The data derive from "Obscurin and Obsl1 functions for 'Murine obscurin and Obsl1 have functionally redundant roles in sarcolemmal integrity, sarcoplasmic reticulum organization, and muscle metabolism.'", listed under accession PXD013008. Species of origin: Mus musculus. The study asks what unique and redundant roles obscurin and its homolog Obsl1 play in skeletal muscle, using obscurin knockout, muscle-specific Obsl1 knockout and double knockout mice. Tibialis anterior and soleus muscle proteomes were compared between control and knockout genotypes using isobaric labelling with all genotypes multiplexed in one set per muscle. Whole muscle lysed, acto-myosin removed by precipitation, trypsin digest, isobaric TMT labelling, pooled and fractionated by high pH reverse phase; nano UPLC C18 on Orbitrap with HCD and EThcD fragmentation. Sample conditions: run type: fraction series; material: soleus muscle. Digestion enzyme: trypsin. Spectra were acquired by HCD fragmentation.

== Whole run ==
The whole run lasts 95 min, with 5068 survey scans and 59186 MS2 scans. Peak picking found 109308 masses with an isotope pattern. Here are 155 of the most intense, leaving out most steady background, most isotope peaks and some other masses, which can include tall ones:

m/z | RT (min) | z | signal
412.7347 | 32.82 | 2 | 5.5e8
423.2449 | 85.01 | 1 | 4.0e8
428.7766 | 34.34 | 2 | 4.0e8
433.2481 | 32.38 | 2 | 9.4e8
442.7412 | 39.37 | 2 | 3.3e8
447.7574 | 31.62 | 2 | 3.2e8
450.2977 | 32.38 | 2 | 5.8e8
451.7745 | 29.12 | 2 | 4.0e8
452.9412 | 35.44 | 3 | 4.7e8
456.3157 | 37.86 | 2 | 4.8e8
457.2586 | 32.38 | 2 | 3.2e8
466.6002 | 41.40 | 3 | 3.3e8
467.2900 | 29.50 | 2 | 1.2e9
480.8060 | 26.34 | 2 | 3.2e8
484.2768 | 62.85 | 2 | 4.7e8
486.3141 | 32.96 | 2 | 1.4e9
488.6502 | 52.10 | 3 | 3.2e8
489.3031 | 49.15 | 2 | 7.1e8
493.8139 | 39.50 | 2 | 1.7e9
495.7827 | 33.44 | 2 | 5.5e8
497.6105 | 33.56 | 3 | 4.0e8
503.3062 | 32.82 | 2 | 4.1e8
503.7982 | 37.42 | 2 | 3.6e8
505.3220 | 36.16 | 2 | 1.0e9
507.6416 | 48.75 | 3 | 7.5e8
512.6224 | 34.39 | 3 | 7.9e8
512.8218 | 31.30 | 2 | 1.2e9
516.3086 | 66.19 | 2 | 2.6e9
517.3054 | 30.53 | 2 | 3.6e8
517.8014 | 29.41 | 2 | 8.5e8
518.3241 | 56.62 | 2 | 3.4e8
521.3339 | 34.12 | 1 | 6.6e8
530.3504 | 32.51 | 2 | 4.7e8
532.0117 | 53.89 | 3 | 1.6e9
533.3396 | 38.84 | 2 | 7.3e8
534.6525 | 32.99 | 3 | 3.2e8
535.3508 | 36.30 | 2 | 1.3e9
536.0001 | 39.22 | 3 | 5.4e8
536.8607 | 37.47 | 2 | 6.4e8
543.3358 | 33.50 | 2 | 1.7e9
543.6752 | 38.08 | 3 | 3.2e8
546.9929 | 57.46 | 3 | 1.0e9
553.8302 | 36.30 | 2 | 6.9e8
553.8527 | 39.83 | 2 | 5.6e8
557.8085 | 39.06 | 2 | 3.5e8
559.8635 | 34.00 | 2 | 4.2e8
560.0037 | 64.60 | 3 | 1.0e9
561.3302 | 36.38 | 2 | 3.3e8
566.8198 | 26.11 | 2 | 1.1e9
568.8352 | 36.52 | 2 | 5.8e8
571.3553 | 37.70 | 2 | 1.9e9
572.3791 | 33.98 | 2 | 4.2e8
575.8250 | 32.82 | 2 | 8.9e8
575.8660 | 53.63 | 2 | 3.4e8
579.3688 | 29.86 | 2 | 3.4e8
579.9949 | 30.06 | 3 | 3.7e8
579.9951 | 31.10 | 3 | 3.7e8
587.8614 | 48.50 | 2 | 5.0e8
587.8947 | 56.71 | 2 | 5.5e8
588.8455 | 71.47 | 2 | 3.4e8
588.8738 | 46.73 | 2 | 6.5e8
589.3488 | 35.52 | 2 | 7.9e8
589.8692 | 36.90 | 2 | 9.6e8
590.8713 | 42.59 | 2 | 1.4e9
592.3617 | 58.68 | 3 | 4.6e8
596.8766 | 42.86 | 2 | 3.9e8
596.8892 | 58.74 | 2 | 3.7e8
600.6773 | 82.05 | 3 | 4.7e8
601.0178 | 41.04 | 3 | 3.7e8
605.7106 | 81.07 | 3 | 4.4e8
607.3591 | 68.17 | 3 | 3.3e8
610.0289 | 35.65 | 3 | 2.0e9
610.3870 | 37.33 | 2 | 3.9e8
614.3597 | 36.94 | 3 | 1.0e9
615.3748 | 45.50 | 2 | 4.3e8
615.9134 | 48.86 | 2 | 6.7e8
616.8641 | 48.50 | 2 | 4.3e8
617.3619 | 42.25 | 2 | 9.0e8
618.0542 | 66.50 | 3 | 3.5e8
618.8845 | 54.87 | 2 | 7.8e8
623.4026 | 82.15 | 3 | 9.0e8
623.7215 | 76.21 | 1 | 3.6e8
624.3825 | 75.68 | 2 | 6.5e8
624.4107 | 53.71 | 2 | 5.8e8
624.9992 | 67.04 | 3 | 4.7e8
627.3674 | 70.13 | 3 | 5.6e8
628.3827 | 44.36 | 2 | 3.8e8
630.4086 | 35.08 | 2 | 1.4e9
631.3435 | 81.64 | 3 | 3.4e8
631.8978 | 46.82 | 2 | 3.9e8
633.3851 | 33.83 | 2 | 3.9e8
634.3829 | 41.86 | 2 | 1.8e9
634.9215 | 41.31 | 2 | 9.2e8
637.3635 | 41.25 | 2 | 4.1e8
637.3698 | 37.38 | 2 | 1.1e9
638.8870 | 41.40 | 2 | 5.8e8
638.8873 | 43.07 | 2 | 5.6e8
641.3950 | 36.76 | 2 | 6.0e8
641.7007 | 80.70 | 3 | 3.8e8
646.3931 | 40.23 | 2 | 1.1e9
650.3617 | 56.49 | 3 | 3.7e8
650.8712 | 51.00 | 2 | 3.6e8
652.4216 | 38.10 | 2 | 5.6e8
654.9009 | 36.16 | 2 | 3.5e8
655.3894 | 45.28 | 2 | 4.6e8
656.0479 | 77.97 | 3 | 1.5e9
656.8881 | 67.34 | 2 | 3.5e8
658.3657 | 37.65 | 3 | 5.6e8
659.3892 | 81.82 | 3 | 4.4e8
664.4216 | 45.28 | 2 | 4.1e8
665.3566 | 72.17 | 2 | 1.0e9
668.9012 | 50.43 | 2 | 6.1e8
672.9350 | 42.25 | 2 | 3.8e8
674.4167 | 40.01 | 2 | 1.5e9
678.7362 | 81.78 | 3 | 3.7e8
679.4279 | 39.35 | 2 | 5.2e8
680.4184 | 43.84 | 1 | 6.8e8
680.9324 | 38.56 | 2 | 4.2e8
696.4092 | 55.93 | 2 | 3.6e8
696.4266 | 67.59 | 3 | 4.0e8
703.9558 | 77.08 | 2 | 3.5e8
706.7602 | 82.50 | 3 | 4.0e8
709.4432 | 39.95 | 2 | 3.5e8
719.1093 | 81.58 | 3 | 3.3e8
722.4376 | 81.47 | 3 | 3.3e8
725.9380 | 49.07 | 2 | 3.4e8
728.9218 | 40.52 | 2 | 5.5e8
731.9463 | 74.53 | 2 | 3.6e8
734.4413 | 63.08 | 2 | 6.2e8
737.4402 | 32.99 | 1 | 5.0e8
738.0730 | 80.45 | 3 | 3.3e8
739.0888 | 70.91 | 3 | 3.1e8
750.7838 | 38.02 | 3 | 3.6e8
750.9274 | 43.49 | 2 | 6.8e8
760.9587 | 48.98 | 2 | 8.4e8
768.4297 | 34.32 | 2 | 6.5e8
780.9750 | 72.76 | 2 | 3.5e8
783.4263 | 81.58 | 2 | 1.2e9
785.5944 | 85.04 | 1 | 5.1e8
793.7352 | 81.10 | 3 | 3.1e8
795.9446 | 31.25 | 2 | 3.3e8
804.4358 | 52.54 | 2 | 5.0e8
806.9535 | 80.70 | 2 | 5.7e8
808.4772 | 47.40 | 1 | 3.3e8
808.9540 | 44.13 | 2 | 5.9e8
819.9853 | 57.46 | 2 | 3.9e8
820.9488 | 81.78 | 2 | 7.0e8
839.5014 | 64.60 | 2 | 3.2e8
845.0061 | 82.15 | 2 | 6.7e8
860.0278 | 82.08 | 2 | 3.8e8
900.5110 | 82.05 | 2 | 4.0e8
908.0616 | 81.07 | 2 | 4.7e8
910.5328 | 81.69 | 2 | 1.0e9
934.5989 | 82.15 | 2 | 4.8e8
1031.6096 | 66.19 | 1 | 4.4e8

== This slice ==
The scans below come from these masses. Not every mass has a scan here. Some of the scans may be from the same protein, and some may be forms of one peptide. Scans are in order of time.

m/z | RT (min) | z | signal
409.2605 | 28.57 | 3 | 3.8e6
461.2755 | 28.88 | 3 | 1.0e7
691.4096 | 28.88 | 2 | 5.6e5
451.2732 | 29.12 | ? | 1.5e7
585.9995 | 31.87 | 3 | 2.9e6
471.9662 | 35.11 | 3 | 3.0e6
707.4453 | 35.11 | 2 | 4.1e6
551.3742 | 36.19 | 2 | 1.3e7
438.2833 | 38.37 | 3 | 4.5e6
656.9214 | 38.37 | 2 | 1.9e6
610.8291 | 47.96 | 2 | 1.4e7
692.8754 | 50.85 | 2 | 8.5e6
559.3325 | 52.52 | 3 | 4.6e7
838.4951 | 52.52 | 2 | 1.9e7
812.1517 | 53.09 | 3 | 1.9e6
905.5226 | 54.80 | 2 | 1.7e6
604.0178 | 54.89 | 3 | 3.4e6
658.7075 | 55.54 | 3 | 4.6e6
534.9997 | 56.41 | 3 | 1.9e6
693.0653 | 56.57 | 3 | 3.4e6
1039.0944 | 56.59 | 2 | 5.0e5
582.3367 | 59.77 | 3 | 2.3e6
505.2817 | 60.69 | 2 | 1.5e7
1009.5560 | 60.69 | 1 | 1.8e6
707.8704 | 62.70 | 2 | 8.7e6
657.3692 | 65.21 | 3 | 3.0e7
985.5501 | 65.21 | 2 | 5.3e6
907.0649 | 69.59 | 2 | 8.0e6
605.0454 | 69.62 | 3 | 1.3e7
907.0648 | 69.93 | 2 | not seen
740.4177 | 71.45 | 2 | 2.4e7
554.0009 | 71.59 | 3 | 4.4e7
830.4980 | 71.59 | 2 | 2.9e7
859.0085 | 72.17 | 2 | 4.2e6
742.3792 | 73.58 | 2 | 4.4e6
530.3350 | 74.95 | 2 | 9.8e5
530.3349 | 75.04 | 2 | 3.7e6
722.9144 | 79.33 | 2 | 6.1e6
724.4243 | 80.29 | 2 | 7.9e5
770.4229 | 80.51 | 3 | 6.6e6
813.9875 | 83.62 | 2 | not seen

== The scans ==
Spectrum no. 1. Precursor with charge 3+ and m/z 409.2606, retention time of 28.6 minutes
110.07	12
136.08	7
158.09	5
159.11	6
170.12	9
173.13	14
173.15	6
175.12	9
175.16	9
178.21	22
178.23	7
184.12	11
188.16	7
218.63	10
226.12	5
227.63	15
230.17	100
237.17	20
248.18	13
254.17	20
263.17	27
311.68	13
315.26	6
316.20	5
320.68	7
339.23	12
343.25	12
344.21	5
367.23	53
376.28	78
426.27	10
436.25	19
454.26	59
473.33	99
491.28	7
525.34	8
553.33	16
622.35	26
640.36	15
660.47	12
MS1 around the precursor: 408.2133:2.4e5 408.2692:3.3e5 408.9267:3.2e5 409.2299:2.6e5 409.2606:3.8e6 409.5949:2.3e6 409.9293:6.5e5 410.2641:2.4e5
Identified fragments:
* 110.07 = immonium H
* 184.12 = b1++
* 218.63 = b2-H2O++
* 227.63 = b2++
* 230.17 = cleaved tag
* 237.17 = y2++
* 311.68 = b4-H2O++
* 320.68 = b4++
* 339.23 = a1
* 367.23 = b1
* 376.28 = y1
* 426.27 = a2
* 436.25 = b2-H2O
* 454.26 = b2
* 473.33 = y2
* 525.34 = a3
* 553.33 = b3
* 622.35 = b4-H2O
* 640.36 = b4
Best candidate: (tmt)-HSVSLPK(tmt)
Estimated probability: 99%

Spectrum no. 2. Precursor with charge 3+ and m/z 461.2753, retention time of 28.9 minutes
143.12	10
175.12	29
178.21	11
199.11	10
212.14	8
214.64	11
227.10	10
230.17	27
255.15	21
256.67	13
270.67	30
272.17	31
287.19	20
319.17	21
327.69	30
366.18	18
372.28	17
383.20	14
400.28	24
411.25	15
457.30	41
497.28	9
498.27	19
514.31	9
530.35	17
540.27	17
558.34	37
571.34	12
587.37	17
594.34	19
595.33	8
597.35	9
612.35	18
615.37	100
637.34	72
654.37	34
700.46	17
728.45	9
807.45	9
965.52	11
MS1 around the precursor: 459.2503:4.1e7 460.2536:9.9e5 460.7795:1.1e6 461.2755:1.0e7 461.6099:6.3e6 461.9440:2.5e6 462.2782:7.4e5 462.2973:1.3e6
Identified fragments:
* 175.12 = y1
* 199.11 = PE-CO internal
* 214.64 = y3++
* 227.10 = PE internal
* 230.17 = cleaved tag
* 255.15 = y2-NH3
* 272.17 = y2
* 287.19 = b1
* 319.17 = y5-NH3++
* 327.69 = y5++
* 372.28 = a2
* 383.20 = PER internal
* 400.28 = b2
* 411.25 = y3-NH3
* 457.30 = b3
* 530.35 = a4
* 558.34 = b4
* 587.37 = a5
* 597.35 = b5-H2O
* 615.37 = b5
* 637.34 = y5-NH3
* 654.37 = y5
* 700.46 = a6
* 728.45 = b6
* 807.45 = y7-NH3
* 965.52 = y9-NH3
Best candidate: (tmt)-GLGTGLPERPR
Estimated probability: 99%

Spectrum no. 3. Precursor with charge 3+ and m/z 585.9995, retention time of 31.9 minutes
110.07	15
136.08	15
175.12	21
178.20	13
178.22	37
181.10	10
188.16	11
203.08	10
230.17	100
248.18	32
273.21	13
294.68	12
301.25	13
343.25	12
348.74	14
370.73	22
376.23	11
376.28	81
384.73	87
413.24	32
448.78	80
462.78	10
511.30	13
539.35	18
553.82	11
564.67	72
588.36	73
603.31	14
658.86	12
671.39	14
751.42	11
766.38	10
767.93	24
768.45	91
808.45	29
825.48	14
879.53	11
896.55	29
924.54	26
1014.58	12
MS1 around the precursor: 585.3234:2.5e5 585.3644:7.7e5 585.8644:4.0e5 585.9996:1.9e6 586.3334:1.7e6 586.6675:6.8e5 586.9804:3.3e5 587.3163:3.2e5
Identified fragments:
* 230.17 = cleaved tag
* 294.68 = y3++
* 343.25 = b1
* 376.23 = b5-NH3++
* 376.28 = y1
* 384.73 = b5++
* 413.24 = b6++
* 462.78 = b7++
* 511.30 = b8++
* 539.35 = b3-NH3
* 564.67 = precursor-CH4SO+++
* 588.36 = y3
* 671.39 = y4-CH4SO
* 751.42 = b5-NH3
* 768.45 = b5
* 808.45 = b6-NH3
* 825.48 = b6
* 896.55 = a7
* 924.54 = b7
Best candidate: (tmt)-LGRPDGVPM(ox)PDK(tmt)
Estimated probability: 99%

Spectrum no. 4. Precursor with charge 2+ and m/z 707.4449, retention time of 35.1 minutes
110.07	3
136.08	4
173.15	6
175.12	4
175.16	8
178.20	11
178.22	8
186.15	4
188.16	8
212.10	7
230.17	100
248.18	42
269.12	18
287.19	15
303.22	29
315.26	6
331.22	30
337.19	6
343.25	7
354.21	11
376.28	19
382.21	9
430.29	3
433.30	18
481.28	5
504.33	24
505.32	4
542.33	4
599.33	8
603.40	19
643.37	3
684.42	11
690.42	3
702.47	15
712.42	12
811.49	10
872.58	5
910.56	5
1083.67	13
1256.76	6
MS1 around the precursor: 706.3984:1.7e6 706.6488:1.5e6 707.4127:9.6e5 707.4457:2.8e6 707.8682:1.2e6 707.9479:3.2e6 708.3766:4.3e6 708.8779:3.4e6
Identified fragments:
* 212.10 = PN internal
* 230.17 = cleaved tag
* 269.12 = PNG internal
* 303.22 = a1
* 331.22 = b1
* 376.28 = y1
* 382.21 = PNGI internal
* 433.30 = y2
* 481.28 = PNGIV internal
* 504.33 = y3
* 542.33 = y9++
* 599.33 = b4
* 603.40 = y4
* 684.42 = a5
* 702.47 = y5
* 712.42 = b5
* 811.49 = b6
* 872.58 = y7
* 910.56 = b7
* 1083.67 = y9
Best candidate: (tmt)-TPNGIVVAGK(tmt)
Estimated probability: 99%

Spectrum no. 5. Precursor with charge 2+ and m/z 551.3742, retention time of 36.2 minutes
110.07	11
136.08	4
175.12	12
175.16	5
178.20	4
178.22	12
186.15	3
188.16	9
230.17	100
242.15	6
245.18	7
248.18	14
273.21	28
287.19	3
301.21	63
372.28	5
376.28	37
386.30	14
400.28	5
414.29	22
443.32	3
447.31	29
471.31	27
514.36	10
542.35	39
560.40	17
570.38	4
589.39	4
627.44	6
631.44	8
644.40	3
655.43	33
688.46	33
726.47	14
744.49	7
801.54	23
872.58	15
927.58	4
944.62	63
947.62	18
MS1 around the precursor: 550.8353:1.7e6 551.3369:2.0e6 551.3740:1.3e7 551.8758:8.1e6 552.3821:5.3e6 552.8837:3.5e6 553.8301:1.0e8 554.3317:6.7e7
Identified fragments:
* 230.17 = cleaved tag
* 242.15 = IGA internal
* 273.21 = a1
* 301.21 = b1
* 376.28 = y1
* 386.30 = a2
* 414.29 = b2
* 443.32 = a3
* 447.31 = y2
* 471.31 = b3
* 514.36 = a4
* 542.35 = b4
* 560.40 = y3
* 627.44 = a5
* 631.44 = y4
* 655.43 = b5
* 688.46 = y5
* 726.47 = b6
* 801.54 = y6
Best candidate: (tmt)-AIGALAK(tmt)
Estimated probability: 99%

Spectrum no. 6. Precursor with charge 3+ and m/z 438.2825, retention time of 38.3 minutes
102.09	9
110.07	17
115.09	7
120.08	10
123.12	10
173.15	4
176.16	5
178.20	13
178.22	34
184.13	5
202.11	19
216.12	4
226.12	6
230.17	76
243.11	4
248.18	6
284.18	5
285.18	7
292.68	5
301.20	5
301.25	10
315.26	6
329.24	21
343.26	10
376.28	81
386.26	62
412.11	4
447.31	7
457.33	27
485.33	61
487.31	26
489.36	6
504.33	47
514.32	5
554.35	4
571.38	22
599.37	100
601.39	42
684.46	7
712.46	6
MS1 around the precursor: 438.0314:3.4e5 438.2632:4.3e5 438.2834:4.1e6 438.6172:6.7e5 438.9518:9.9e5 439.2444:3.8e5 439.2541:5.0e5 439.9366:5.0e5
Identified fragments:
* 226.12 = PQ internal
* 230.17 = cleaved tag
* 292.68 = y3-NH3++
* 301.25 = a1
* 329.24 = b1
* 376.28 = y1
* 386.26 = b2
* 457.33 = a3
* 485.33 = b3
* 487.31 = y2-NH3
* 504.33 = y2
* 571.38 = a4
* 599.37 = b4
* 601.39 = y3
* 684.46 = a5
* 712.46 = b5
Best candidate: (tmt)-VGVNLPQK(tmt)
Estimated probability: 99%

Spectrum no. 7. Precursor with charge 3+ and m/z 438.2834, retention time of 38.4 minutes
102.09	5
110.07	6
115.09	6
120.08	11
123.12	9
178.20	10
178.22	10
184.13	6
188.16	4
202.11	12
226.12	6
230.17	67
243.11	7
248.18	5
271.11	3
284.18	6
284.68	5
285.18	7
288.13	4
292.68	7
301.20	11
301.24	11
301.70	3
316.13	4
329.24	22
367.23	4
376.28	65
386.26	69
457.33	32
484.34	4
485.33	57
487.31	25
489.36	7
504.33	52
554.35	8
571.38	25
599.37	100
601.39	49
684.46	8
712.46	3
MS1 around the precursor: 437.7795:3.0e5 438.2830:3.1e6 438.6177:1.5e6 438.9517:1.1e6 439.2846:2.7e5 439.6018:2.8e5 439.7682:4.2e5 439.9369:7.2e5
Same precursor as scan 6 and at about the same time. The peaks in common include that scan's b1, b2, b3, b4, b5, y1, y2 and y3.
Identified fragments:
* 226.12 = PQ internal
* 230.17 = cleaved tag
* 292.68 = y3-NH3++
* 329.24 = b1
* 376.28 = y1
* 386.26 = b2
* 457.33 = a3
* 485.33 = b3
* 487.31 = y2-NH3
* 504.33 = y2
* 571.38 = a4
* 599.37 = b4
* 601.39 = y3
* 684.46 = a5
* 712.46 = b5
Best candidate: (tmt)-VGVNLPQK(tmt)
Estimated probability: 99%

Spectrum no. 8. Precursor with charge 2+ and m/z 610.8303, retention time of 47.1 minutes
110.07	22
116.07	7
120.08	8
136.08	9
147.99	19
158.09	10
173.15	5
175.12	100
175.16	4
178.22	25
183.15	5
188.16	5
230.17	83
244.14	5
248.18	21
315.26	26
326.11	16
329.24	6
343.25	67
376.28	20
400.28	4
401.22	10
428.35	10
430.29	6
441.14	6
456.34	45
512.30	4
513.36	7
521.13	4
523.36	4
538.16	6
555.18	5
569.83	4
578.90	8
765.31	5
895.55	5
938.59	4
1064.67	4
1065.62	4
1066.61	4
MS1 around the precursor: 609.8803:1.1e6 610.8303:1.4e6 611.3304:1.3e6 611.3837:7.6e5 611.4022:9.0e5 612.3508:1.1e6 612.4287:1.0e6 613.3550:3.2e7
Identified fragments:
* 158.09 = y1-NH3
* 175.12 = y1
* 230.17 = cleaved tag
* 315.26 = a1
* 326.11 = y2
* 343.25 = b1
* 428.35 = a2
* 441.14 = y3
* 456.34 = b2
* 538.16 = y4-NH3
* 555.18 = y4
* 765.31 = y6
* 895.55 = b6
Best candidate: (tmt)-LLPLNDC(triox)R
Estimated probability: 90%

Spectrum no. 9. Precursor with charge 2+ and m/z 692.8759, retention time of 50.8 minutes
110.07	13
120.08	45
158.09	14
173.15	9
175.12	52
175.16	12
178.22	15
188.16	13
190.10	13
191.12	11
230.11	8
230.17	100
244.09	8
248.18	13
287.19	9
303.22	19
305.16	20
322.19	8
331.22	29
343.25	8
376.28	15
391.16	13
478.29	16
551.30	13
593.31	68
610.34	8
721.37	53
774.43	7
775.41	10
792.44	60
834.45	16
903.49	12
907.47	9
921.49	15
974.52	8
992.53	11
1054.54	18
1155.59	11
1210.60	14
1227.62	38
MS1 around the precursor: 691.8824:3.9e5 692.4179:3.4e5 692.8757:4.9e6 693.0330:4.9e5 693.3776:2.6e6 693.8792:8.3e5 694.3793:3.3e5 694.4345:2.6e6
Identified fragments:
* 120.08 = immonium F
* 158.09 = y1-NH3
* 175.12 = y1
* 230.11 = SAA internal
* 230.17 = cleaved tag
* 244.09 = DQ internal
* 303.22 = a1
* 305.16 = y2-NH3
* 322.19 = y2
* 331.22 = b1
* 391.16 = FDQ internal
* 478.29 = b2
* 551.30 = y5
* 593.31 = b3
* 721.37 = b4
* 774.43 = y7-H2O
* 775.41 = y7-NH3
* 792.44 = y7
* 834.45 = b5
* 903.49 = b6-H2O
* 907.47 = y8
* 921.49 = b6
* 974.52 = b7-H2O
* 992.53 = b7
* 1054.54 = y9
Best candidate: (tmt)-TFDQISAAFR
Estimated probability: 99%

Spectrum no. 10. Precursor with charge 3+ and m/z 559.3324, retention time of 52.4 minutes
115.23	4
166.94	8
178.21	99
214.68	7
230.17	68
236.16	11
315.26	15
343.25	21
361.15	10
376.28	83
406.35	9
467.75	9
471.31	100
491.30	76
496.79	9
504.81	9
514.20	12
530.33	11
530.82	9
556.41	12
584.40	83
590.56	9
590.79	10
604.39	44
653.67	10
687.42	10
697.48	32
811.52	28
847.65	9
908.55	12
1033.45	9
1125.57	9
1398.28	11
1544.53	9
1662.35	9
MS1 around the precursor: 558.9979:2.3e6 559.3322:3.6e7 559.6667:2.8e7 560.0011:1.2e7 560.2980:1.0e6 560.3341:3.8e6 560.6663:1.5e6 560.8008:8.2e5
Identified fragments:
* 230.17 = cleaved tag
* 315.26 = a1
* 343.25 = b1
* 376.28 = y1
* 471.31 = b2
* 491.30 = y2
* 556.41 = a3
* 584.40 = b3
* 604.39 = y3
* 687.42 = y4-CH4SO
* 697.48 = b4
* 811.52 = b5
Best candidate: (tmt)-IQLINNM(ox)LDK(tmt)
Estimated probability: 99%

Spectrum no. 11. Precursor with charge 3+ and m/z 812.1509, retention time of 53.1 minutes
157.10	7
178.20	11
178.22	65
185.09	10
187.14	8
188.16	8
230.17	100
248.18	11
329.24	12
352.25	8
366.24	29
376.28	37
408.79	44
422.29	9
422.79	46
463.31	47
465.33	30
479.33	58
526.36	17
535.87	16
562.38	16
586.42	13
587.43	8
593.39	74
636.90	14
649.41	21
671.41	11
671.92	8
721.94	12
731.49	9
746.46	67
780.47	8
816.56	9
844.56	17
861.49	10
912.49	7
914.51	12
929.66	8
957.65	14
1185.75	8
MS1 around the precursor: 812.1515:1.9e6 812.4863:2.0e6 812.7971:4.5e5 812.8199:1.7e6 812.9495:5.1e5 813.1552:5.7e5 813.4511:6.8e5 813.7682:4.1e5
Identified fragments:
* 157.10 = PS-CO internal
* 185.09 = PS internal
* 230.17 = cleaved tag
* 366.24 = b3++
* 376.28 = y1
* 422.79 = b4++
* 463.31 = y2
* 479.33 = b5++
* 535.87 = b6++
* 562.38 = y3
* 587.43 = b1
* 593.39 = b7++
* 636.90 = b8++
* 649.41 = y4
* 671.41 = b9-H2O++
* 721.94 = b10-H2O++
* 731.49 = b3
* 746.46 = y5
* 844.56 = b4
* 861.49 = y6
* 929.66 = a5
* 957.65 = b5
* 1185.75 = b7
Best candidate: (tmt)-K(tmt)GSLLIDSSTIDPSVSK(tmt)
Estimated probability: 99%

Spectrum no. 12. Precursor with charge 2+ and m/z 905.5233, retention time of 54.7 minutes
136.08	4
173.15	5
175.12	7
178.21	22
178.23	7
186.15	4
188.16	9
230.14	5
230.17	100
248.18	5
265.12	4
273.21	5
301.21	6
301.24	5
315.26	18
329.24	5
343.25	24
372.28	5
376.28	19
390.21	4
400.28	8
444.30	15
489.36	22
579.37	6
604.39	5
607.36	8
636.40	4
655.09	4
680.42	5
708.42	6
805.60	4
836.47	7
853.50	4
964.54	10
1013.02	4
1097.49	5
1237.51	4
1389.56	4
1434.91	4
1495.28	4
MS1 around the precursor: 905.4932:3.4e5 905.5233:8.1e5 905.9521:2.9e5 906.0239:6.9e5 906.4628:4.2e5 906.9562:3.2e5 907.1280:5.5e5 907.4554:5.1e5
Identified fragments:
* 136.08 = immonium Y
* 230.17 = cleaved tag
* 315.26 = a1
* 343.25 = b1
* 376.28 = y1
* 444.30 = b2
* 489.36 = y2
* 579.37 = a3
* 604.39 = y3
* 607.36 = b3
* 680.42 = a4
* 708.42 = b4
* 836.47 = b5
* 964.54 = b6
Best candidate: (tmt)-LTYTQQLEDLK(tmt)
Estimated probability: 99%

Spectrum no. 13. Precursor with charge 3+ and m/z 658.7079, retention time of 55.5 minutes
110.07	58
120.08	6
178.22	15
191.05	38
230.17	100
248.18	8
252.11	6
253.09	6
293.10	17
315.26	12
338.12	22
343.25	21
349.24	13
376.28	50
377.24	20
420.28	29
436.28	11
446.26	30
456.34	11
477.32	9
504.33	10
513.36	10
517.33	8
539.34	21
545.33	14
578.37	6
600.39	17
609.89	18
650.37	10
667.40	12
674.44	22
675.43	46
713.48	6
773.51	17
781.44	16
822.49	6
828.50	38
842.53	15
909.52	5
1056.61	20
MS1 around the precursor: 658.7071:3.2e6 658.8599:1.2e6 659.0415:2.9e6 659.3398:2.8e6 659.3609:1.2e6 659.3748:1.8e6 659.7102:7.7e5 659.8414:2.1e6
Identified fragments:
* 110.07 = immonium H
* 230.17 = cleaved tag
* 315.26 = a1
* 343.25 = b1
* 376.28 = y1
* 456.34 = b2
* 513.36 = b3
* 539.34 = y2
* 600.39 = b4
* 650.37 = y3-NH3
* 667.40 = y3
* 713.48 = b5
* 781.44 = y4
* 828.50 = b6
* 1056.61 = b8
Best candidate: (tmt)-LLGSLDIDHNQYK(tmt)
Estimated probability: 99%

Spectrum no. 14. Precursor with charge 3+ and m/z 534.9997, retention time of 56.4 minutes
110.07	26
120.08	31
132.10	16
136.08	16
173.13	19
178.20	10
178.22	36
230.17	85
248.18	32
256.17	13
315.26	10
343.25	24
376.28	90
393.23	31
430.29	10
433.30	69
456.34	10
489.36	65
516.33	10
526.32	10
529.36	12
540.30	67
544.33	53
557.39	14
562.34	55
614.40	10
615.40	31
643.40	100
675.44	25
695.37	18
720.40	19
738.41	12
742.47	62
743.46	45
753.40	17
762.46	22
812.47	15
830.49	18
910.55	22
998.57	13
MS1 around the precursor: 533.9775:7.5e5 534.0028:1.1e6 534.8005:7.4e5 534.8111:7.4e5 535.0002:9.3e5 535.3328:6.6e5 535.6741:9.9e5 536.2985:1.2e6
Identified fragments:
* 230.17 = cleaved tag
* 315.26 = a1
* 343.25 = b1
* 376.28 = y1
* 433.30 = y2
* 516.33 = a4
* 526.32 = b4-H2O
* 544.33 = b4
* 562.34 = y3
* 615.40 = a5
* 643.40 = b5
* 742.47 = b6
* 762.46 = y5
* 910.55 = b8-H2O
Best candidate: (tmt)-LGGSVVVSLEGK(tmt)
Estimated probability: 99%

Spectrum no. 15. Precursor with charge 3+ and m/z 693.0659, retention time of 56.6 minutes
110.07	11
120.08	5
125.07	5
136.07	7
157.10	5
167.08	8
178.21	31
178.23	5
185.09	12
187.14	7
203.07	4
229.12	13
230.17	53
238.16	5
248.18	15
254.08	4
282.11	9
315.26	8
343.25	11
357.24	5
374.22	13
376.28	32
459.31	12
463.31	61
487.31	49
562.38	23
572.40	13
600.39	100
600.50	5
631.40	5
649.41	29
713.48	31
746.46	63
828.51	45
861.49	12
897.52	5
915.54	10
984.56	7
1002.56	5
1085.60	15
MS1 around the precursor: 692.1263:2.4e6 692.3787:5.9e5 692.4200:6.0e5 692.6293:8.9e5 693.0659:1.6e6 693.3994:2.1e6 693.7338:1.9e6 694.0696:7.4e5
Against scan 11, the neutral mass is about 357.25 Da lighter. Recurring here: scan 11's y1, y2, y3, y4, y5 and y6. Shifted by that mass: scan 11's b3 to 374.22 (b2 here), b4 to 487.31 (b3 here), b5 to 600.39 (b4 here), b7 to 828.51 (b6 here).
Identified fragments:
* 157.10 = PS-CO internal
* 167.08 = PS-H2O internal
* 185.09 = PS internal
* 203.07 = DS internal
* 229.12 = ID internal
* 230.17 = cleaved tag
* 374.22 = b2
* 376.28 = y1
* 459.31 = a3
* 463.31 = y2
* 487.31 = b3
* 562.38 = y3
* 572.40 = a4
* 600.39 = b4
* 631.40 = y4-H2O
* 649.41 = y4
* 713.48 = b5
* 746.46 = y5
* 828.51 = b6
* 861.49 = y6
* 897.52 = b7-H2O
* 915.54 = b7
* 984.56 = b8-H2O
* 1002.56 = b8
* 1085.60 = b9-H2O
Best candidate: (tmt)-GSLLIDSSTIDPSVSK(tmt)
Estimated probability: 99%

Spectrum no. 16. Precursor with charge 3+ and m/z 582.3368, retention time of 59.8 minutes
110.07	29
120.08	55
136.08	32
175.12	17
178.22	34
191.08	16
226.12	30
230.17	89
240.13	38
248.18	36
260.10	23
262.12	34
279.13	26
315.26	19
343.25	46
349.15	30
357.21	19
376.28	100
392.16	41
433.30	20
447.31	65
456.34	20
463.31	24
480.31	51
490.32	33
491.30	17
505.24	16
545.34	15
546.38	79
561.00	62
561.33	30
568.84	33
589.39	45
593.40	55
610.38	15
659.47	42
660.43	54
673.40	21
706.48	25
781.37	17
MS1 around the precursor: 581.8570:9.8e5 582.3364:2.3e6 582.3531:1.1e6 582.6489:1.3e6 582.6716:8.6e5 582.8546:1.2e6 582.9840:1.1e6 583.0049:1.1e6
Identified fragments:
* 175.12 = y1
* 230.17 = cleaved tag
* 545.34 = y5
* 561.00 = precursor-CH4SO+++
* 673.40 = y6
Best candidate: (tmt)-ERPM(ox)SLLQLLGSR
Estimated probability: 90%

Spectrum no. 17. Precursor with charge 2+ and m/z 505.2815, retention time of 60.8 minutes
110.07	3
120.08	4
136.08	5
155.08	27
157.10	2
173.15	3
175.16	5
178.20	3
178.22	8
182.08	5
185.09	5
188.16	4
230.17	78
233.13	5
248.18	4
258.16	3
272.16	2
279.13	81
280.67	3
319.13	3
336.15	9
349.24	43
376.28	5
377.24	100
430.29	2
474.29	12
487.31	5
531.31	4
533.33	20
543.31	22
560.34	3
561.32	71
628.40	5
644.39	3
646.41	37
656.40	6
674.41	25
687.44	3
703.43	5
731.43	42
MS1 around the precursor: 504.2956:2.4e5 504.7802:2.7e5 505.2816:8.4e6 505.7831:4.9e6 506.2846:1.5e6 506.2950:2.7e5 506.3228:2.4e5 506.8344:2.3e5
Identified fragments:
* 120.08 = immonium F
* 136.08 = immonium Y
* 155.08 = GP internal
* 157.10 = PS-CO internal
* 182.08 = y1
* 185.09 = PS internal
* 230.17 = cleaved tag
* 279.13 = y2
* 336.15 = y3
* 349.24 = a1
* 377.24 = b1
* 474.29 = b2
* 533.33 = a3
* 543.31 = b3-H2O
* 561.32 = b3
* 646.41 = a4
* 656.40 = b4-H2O
* 674.41 = b4
* 703.43 = a5
* 731.43 = b5
Best candidate: (tmt)-FPSLGPY
Estimated probability: 99%

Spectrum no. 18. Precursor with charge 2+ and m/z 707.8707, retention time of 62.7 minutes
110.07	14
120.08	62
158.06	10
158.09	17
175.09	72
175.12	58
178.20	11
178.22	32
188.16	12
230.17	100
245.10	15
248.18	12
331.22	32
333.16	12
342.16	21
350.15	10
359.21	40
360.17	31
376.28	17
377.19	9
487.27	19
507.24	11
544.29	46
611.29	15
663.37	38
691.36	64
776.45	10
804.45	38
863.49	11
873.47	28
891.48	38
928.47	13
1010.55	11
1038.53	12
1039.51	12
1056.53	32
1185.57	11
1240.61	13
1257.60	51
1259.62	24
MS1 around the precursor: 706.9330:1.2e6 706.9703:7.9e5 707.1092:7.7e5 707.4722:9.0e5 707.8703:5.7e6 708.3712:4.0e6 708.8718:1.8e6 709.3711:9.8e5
Identified fragments:
* 120.08 = immonium F
* 158.09 = y1-NH3
* 175.12 = y1
* 230.17 = cleaved tag
* 331.22 = a1
* 333.16 = QGF internal
* 350.15 = YW internal
* 359.21 = b1
* 487.27 = b2
* 507.24 = y3-NH3
* 544.29 = b3
* 611.29 = y4
* 663.37 = a4
* 691.36 = b4
* 776.45 = a5
* 804.45 = b5
* 863.49 = a6
* 873.47 = b6-H2O
* 891.48 = b6
* 928.47 = y7
* 1039.51 = y8-NH3
* 1056.53 = y8
* 1240.61 = b8
Best candidate: (tmt)-EQGFLSYWR
Estimated probability: 99%

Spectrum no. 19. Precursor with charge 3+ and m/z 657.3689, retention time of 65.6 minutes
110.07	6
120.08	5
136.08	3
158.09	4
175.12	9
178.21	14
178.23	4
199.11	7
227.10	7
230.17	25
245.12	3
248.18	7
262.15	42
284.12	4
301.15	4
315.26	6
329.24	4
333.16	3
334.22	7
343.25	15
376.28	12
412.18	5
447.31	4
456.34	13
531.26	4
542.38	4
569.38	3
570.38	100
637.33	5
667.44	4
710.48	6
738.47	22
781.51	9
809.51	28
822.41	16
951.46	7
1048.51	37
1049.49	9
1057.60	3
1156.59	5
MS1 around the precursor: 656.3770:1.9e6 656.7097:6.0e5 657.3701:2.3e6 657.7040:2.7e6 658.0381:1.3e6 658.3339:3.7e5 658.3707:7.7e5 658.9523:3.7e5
Identified fragments:
* 120.08 = immonium F
* 158.09 = y1-NH3
* 175.12 = y1
* 199.11 = PE-CO internal
* 227.10 = PE internal
* 230.17 = cleaved tag
* 245.12 = y2-NH3
* 262.15 = y2
* 284.12 = PEG internal
* 315.26 = a1
* 333.16 = GQF internal
* 343.25 = b1
* 412.18 = PEGQ internal
* 456.34 = b2
* 542.38 = a3
* 570.38 = b3
* 637.33 = y5
* 667.44 = b4
* 710.48 = a5
* 738.47 = b5
* 781.51 = a6
* 809.51 = b6
* 822.41 = y7
* 951.46 = y8
* 1048.51 = y9
Best candidate: (tmt)-ILNPAAIPEGQFIDSR
Estimated probability: 99%

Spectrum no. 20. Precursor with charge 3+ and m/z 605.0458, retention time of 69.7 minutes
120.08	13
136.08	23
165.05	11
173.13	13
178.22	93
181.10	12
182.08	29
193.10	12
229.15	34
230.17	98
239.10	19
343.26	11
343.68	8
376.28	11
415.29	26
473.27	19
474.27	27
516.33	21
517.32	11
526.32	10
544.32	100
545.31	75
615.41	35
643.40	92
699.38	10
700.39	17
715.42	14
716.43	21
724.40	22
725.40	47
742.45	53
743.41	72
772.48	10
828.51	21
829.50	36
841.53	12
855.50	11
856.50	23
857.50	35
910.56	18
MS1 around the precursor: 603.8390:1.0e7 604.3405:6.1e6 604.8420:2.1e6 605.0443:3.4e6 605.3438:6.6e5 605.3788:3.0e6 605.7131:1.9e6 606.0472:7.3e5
Compared with scan 14, the neutral mass is about 210.14 Da heavier. Shared peaks include scan 14's b1, b5 and b6. Moved by the same mass: scan 14's y3 to 772.48 (y5 here).
Identified fragments:
* 229.15 = y2
* 230.17 = cleaved tag
* 343.26 = b1
* 526.32 = b4-H2O
* 615.41 = a5
* 643.40 = b5
* 742.45 = b6
* 772.48 = y5
* 841.53 = b7
* 910.56 = b8-H2O
Best candidate: (tmt)-LGGSVVVSLEGK(tmt)PL
Estimated probability: 90%

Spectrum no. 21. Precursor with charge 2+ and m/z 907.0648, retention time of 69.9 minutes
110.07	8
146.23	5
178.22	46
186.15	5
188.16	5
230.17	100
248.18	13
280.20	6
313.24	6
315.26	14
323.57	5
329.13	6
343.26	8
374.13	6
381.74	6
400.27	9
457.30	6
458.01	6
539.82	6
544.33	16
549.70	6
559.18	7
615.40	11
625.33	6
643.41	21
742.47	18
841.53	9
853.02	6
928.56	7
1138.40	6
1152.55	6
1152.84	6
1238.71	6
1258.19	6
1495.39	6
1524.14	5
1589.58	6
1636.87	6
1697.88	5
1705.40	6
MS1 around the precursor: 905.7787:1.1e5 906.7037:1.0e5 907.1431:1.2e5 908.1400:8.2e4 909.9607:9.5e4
The same neutral mass as scan 20, in a different charge state and at about the same time. Recurring here: that scan's b1, b5, b6 and b7.
Identified fragments:
* 230.17 = cleaved tag
* 315.26 = a1
* 343.26 = b1
* 400.27 = b2
* 457.30 = b3
* 544.33 = b4
* 615.40 = a5
* 643.41 = b5
* 742.47 = b6
* 841.53 = b7
* 928.56 = b8
Best candidate: (tmt)-LGGSVVVSLEGK(tmt)PL
Estimated probability: 99%

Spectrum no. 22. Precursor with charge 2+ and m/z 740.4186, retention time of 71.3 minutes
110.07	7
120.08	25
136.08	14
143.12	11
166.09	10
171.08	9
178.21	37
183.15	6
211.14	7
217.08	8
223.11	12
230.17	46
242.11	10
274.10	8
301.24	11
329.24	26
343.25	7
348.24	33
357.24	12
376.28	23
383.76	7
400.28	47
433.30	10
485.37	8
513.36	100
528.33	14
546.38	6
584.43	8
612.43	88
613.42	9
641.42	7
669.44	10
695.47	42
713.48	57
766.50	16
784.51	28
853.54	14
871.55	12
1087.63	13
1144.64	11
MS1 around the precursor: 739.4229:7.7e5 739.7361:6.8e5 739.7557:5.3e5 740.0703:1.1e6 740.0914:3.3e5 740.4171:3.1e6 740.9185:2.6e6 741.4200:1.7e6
Identified fragments:
* 120.08 = immonium F
* 166.09 = y1
* 217.08 = TD internal
* 223.11 = y2
* 230.17 = cleaved tag
* 274.10 = TDG internal
* 301.24 = a1
* 329.24 = b1
* 400.28 = b2
* 485.37 = a3
* 513.36 = b3
* 584.43 = a4
* 612.43 = b4
* 695.47 = b5-H2O
* 713.48 = b5
* 766.50 = b6-H2O
* 784.51 = b6
* 853.54 = b7-H2O
* 871.55 = b7
* 1087.63 = b9
* 1144.64 = b10
Best candidate: (tmt)-VALVTASTDGIGF
Estimated probability: 99%

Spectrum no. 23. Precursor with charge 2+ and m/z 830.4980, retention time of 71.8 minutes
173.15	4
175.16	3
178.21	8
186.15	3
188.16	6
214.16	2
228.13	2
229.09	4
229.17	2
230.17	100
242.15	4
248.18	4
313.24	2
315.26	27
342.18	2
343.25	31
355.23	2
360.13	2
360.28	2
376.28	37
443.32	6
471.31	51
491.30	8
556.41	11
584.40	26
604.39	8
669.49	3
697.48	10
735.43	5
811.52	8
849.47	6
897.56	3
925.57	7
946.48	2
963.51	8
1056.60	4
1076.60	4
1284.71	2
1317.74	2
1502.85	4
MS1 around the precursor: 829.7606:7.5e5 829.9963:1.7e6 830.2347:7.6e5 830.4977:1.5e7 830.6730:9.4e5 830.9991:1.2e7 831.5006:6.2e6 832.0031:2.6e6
Compared with scan 10, this peptide measures about 15.99 Da lighter. Shared peaks include that scan's b1, b2, b3, b4, b5, y1, y2 and y3.
Identified fragments:
* 214.16 = QL-CO internal
* 228.13 = IN internal
* 229.09 = NN internal
* 230.17 = cleaved tag
* 242.15 = QL internal
* 315.26 = a1
* 342.18 = INN internal
* 343.25 = b1
* 355.23 = QLI internal
* 360.13 = NNM internal
* 376.28 = y1
* 443.32 = a2
* 471.31 = b2
* 491.30 = y2
* 556.41 = a3
* 584.40 = b3
* 604.39 = y3
* 669.49 = a4
* 697.48 = b4
* 735.43 = y4
* 811.52 = b5
* 849.47 = y5
* 925.57 = b6
* 946.48 = y6-NH3
* 963.51 = y6
* 1056.60 = b7
* 1076.60 = y7
* 1284.71 = b9
* 1317.74 = y9
Best candidate: (tmt)-IQLINNMLDK(tmt)
Estimated probability: 99%

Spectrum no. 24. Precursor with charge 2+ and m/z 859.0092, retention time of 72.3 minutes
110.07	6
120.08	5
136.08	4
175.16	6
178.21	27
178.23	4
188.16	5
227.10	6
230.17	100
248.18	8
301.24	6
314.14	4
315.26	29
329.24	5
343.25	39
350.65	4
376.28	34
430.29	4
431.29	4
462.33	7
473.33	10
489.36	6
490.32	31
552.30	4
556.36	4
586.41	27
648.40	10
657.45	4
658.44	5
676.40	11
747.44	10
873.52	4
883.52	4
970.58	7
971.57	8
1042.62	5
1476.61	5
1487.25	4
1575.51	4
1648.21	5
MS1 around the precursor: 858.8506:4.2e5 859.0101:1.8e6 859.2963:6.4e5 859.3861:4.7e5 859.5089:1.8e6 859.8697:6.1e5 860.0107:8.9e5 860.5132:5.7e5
Identified fragments:
* 120.08 = immonium F
* 227.10 = PE internal
* 230.17 = cleaved tag
* 314.14 = PES internal
* 315.26 = a1
* 343.25 = b1
* 376.28 = y1
* 462.33 = a2
* 489.36 = y2
* 490.32 = b2
* 586.41 = y3
* 648.40 = a3
* 657.45 = y4
* 676.40 = b3
* 747.44 = b4
* 873.52 = y6
* 970.58 = y7
* 971.57 = y7 M+1
Best candidate: (tmt)-IFWAPESAPLK(tmt)
Estimated probability: 99%

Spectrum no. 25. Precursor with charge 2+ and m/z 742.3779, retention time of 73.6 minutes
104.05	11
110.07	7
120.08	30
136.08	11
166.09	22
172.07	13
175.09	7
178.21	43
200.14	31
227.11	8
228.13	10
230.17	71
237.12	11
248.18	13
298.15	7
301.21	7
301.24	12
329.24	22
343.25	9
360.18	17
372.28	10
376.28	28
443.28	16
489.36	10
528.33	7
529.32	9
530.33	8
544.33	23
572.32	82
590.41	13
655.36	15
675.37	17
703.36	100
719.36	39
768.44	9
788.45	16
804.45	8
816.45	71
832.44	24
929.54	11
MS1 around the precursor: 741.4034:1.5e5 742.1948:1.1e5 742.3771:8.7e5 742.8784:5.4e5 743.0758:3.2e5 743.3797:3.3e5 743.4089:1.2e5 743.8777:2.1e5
Identified fragments:
* 104.05 = immonium M
* 120.08 = immonium F
* 166.09 = y1
* 172.07 = GGG internal
* 228.13 = IGG internal
* 230.17 = cleaved tag
* 237.12 = y2
* 301.24 = a1
* 329.24 = b1
* 443.28 = b2
* 544.33 = a3
* 572.32 = b3
* 675.37 = a4
* 703.36 = b4
* 816.45 = b5
* 929.54 = b6
Best candidate: (tmt)-VNEMIIGGGM(ox)AF
Estimated probability: 95%

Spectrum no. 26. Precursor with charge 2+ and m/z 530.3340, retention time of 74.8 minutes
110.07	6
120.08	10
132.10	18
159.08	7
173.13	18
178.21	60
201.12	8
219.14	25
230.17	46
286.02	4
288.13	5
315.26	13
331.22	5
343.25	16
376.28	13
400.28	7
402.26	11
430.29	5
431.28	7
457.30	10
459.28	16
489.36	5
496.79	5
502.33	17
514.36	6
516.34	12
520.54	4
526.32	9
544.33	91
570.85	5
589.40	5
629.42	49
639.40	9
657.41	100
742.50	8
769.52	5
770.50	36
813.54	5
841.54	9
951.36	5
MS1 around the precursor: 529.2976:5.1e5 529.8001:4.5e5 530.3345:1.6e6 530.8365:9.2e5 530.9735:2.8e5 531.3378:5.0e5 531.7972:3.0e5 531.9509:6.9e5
Against scan 14, the neutral mass is about 543.32 Da lighter. The peaks in common include that scan's b1 and b4. Moved by the same mass: that scan's y5 to 219.14 (y2 here).
Identified fragments:
* 132.10 = y1
* 201.12 = y2-H2O
* 219.14 = y2
* 230.17 = cleaved tag
* 315.26 = a1
* 343.25 = b1
* 400.28 = b2
* 457.30 = b3
* 516.34 = y5
* 526.32 = b4-H2O
* 544.33 = b4
* 813.54 = a7
* 841.54 = b7
Best candidate: (tmt)-LGGSVVVSL
Estimated probability: 99%

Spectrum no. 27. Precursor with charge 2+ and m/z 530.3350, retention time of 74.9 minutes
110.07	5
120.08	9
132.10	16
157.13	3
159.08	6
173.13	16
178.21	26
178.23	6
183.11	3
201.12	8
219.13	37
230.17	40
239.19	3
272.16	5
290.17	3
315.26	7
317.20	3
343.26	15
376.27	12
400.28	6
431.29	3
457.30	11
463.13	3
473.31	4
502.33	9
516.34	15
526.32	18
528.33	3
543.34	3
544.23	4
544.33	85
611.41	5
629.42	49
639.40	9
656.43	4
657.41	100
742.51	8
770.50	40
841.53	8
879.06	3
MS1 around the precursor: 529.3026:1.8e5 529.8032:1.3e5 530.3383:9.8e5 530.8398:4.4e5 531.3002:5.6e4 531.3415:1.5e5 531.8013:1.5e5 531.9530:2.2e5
The same precursor as scan 26 and at about the same time. The peaks in common include scan 26's b1, b2, b3, b4, b7, y1, y2 and y5.
Identified fragments:
* 132.10 = y1
* 201.12 = y2-H2O
* 219.13 = y2
* 230.17 = cleaved tag
* 315.26 = a1
* 343.26 = b1
* 400.28 = b2
* 457.30 = b3
* 516.34 = y5
* 526.32 = b4-H2O
* 544.33 = b4
* 841.53 = b7
Best candidate: (tmt)-LGGSVVVSL
Estimated probability: 99%

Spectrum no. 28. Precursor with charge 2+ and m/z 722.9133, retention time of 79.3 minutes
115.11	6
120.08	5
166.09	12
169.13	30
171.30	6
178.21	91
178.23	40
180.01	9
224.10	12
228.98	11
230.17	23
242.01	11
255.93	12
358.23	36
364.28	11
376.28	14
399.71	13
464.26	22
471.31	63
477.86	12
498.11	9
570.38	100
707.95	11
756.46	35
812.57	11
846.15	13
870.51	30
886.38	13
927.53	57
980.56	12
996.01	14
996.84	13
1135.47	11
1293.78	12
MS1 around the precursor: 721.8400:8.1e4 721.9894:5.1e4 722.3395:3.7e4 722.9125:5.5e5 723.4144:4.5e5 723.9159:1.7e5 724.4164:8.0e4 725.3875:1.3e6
Identified fragments:
* 120.08 = immonium F
* 166.09 = y1
* 230.17 = cleaved tag
* 358.23 = b1
* 471.31 = b2
* 570.38 = b3
* 756.46 = b4
* 870.51 = b5
* 927.53 = b6
Best candidate: (tmt)-QIVWNGPVGVF
Estimated probability: 99%

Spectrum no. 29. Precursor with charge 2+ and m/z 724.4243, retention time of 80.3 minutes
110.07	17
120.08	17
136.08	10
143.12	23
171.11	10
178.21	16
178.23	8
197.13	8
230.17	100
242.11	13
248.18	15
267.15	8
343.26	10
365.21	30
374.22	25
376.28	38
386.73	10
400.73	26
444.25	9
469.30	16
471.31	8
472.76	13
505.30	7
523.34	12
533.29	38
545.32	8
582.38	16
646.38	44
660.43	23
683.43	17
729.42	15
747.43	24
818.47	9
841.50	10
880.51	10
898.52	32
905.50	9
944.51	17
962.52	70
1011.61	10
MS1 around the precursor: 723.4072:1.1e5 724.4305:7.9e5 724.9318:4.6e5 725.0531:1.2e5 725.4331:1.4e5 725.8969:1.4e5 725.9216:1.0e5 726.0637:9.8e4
Identified fragments:
* 230.17 = cleaved tag
* 469.30 = b3-CH4SO
* 505.30 = a3
* 533.29 = b3
* 582.38 = b4-CH4SO
* 646.38 = b4
* 683.43 = b5-CH4SO
* 729.42 = b5-H2O
* 747.43 = b5
* 818.47 = b6
* 841.50 = b7-CH4SO
* 898.52 = b8-CH4SO
* 905.50 = b7
* 944.51 = b8-H2O
* 962.52 = b8
Best candidate: (tmt)-M(ox)GVITASGLAGLL
Estimated probability: 99%

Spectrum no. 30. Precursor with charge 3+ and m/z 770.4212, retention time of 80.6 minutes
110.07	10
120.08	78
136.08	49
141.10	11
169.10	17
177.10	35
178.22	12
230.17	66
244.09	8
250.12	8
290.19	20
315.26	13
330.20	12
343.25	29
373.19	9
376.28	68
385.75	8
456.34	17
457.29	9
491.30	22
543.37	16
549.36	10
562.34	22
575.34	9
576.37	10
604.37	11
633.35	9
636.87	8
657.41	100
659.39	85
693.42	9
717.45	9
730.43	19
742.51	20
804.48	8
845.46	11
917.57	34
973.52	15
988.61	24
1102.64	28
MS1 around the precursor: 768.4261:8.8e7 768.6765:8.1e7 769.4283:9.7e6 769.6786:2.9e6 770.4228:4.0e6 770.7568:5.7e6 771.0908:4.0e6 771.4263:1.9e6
Identified fragments:
* 120.08 = immonium F
* 136.08 = immonium Y
* 141.10 = AP-CO internal
* 169.10 = AP internal
* 230.17 = cleaved tag
* 244.09 = GAD internal
* 315.26 = a1
* 330.20 = y4++
* 343.25 = b1
* 376.28 = y1
* 456.34 = b2
* 491.30 = y2
* 543.37 = b3
* 562.34 = y3
* 657.41 = b4
* 659.39 = y4
* 730.43 = y5
* 845.46 = y6
* 917.57 = b6
* 973.52 = y8
* 988.61 = b7
* 1102.64 = b8
Best candidate: (tmt)-LLSNLFANYAGADAPADK(tmt)
Estimated probability: 99%

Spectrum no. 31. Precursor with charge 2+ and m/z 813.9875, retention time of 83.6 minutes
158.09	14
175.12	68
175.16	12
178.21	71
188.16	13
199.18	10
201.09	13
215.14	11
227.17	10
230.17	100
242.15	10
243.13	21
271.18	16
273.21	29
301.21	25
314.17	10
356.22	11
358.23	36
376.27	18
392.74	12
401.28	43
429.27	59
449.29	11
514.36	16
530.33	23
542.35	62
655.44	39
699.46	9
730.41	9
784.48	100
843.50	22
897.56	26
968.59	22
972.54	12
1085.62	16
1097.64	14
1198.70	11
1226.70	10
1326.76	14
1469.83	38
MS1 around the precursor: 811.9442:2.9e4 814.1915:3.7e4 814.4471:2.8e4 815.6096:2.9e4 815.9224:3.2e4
Identified fragments:
* 158.09 = y1-NH3
* 175.12 = y1
* 199.18 = LL-CO internal
* 201.09 = AE internal
* 215.14 = LE-CO internal
* 227.17 = LL internal
* 230.17 = cleaved tag
* 242.15 = GAL internal
* 243.13 = LE internal
* 271.18 = y2-NH3
* 273.21 = a1
* 301.21 = b1
* 314.17 = ELA internal
* 356.22 = LLE internal
* 358.23 = b2
* 429.27 = b3
* 514.36 = a4
* 530.33 = y4
* 542.35 = b4
* 655.44 = b5
* 730.41 = y6
* 784.48 = b6
* 843.50 = y7
* 897.56 = b7
* 968.59 = b8
* 972.54 = y8
* 1085.62 = y9
* 1097.64 = b9
* 1198.70 = y10
* 1326.76 = y12
Best candidate: (tmt)-AGALLELAEELLR
Estimated probability: 99%

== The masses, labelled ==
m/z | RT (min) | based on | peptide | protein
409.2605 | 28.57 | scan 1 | (tmt)-HSVSLPK(tmt) | Apool
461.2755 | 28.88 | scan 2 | (tmt)-GLGTGLPERPR | Jph2
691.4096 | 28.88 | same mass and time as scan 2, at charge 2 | (tmt)-GLGTGLPERPR | Jph2
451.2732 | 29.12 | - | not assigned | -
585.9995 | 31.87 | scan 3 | (tmt)-LGRPDGVPM(ox)PDK(tmt) | Pgk1
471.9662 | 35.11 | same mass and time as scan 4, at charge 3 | (tmt)-TPNGIVVAGK(tmt) | Phkb
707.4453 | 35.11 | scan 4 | (tmt)-TPNGIVVAGK(tmt) | Phkb
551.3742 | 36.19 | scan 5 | (tmt)-AIGALAK(tmt) | Myh7
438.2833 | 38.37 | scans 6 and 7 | (tmt)-VGVNLPQK(tmt) | Pgk1 (or a close relative)
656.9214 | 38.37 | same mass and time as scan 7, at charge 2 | (tmt)-VGVNLPQK(tmt) | Pgk1 (or a close relative)
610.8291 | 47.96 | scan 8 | (tmt)-LLPLNDC(triox)R | Cfl2
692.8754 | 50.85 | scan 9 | (tmt)-TFDQISAAFR | Slc2a4
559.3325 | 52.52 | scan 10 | (tmt)-IQLINNM(ox)LDK(tmt) | Pgk1
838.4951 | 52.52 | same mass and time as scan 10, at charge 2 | (tmt)-IQLINNM(ox)LDK(tmt) | Pgk1
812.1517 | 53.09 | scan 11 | (tmt)-K(tmt)GSLLIDSSTIDPSVSK(tmt) | Hibadh
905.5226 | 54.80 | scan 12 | (tmt)-LTYTQQLEDLK(tmt) | Myh7
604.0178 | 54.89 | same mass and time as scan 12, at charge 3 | (tmt)-LTYTQQLEDLK(tmt) | Myh7
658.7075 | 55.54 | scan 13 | (tmt)-LLGSLDIDHNQYK(tmt) | Myh7 (or a close relative)
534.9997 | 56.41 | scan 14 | (tmt)-LGGSVVVSLEGK(tmt) | Cfl2
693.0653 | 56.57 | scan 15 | (tmt)-GSLLIDSSTIDPSVSK(tmt) | Hibadh
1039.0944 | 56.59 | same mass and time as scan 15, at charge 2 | (tmt)-GSLLIDSSTIDPSVSK(tmt) | Hibadh
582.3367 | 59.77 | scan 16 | (tmt)-ERPM(ox)SLLQLLGSR | Slc2a4
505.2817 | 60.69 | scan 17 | (tmt)-FPSLGPY | Dhrs4
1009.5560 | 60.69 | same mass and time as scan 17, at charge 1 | (tmt)-FPSLGPY | Dhrs4
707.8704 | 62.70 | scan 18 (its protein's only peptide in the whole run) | (tmt)-EQGFLSYWR | Slc25a31 (rests on one peptide)
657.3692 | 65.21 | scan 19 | (tmt)-ILNPAAIPEGQFIDSR | Myh7 (or a close relative)
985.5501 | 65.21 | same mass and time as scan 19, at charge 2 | (tmt)-ILNPAAIPEGQFIDSR | Myh7 (or a close relative)
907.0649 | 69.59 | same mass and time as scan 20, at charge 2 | (tmt)-LGGSVVVSLEGK(tmt)PL | Cfl2
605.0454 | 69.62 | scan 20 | (tmt)-LGGSVVVSLEGK(tmt)PL | Cfl2
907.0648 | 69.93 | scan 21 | (tmt)-LGGSVVVSLEGK(tmt)PL | Cfl2
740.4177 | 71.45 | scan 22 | (tmt)-VALVTASTDGIGF | Dhrs4
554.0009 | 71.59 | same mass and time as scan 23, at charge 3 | (tmt)-IQLINNMLDK(tmt) | Pgk1
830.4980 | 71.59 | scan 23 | (tmt)-IQLINNMLDK(tmt) | Pgk1
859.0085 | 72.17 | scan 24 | (tmt)-IFWAPESAPLK(tmt) | Cfl2
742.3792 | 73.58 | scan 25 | (tmt)-VNEMIIGGGM(ox)AF | Pgk1
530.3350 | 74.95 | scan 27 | (tmt)-LGGSVVVSL | Cfl2
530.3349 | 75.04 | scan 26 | (tmt)-LGGSVVVSL | Cfl2
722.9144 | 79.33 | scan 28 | (tmt)-QIVWNGPVGVF | Pgk1
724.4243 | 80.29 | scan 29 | (tmt)-M(ox)GVITASGLAGLL | Apool
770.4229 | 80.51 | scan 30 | (tmt)-LLSNLFANYAGADAPADK(tmt) | Myh7
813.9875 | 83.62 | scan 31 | (tmt)-AGALLELAEELLR | Cct8

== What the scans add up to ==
- Scans 1 and 29: 2 peptides of MICOS complex subunit Mic27 (Apool, Q78IK4). These scans cover residues 115-127 and 216-222 of its 265 residues.
- Scans 3, 6, 7, 10, 23, 25 and 28: 5 peptides of Phosphoglycerate kinase 1 (Pgk1, P09411). These scans cover residues 64-75, 177-184, 221-242 and 333-343 of its 417 residues. 1 of the peptides could also come from a close relative.
- Scans 5, 12, 13, 19 and 30: 5 peptides of Myosin-7 (Myh7, Q91Z83). These scans cover residues 423-429, 616-633, 724-739, 745-757 and 1306-1316 of its 1935 residues. 2 of the peptides could also come from a close relative.
- Scans 8, 14, 20, 21, 24, 26 and 27: 5 peptides of Cofilin-2 (Cfl2, P45591). These scans cover residues 74-81, 102-112 and 153-166 of its 166 residues.
- Scans 9 and 16: 2 peptides of Solute carrier family 2, facilitated glucose transporter member 4 (Slc2a4, P14142). These scans cover residues 270-282 and 475-484 of its 509 residues.
- Scans 11 and 15: 2 peptides of 3-hydroxyisobutyrate dehydrogenase, mitochondrial (Hibadh, Q99L13). These scans cover residues 124-140 of its 335 residues.
- Scans 17 and 22: 2 peptides of Dehydrogenase/reductase SDR family member 4 (Dhrs4, Q99LB2). These scans cover residues 35-47 and 177-183 of its 279 residues.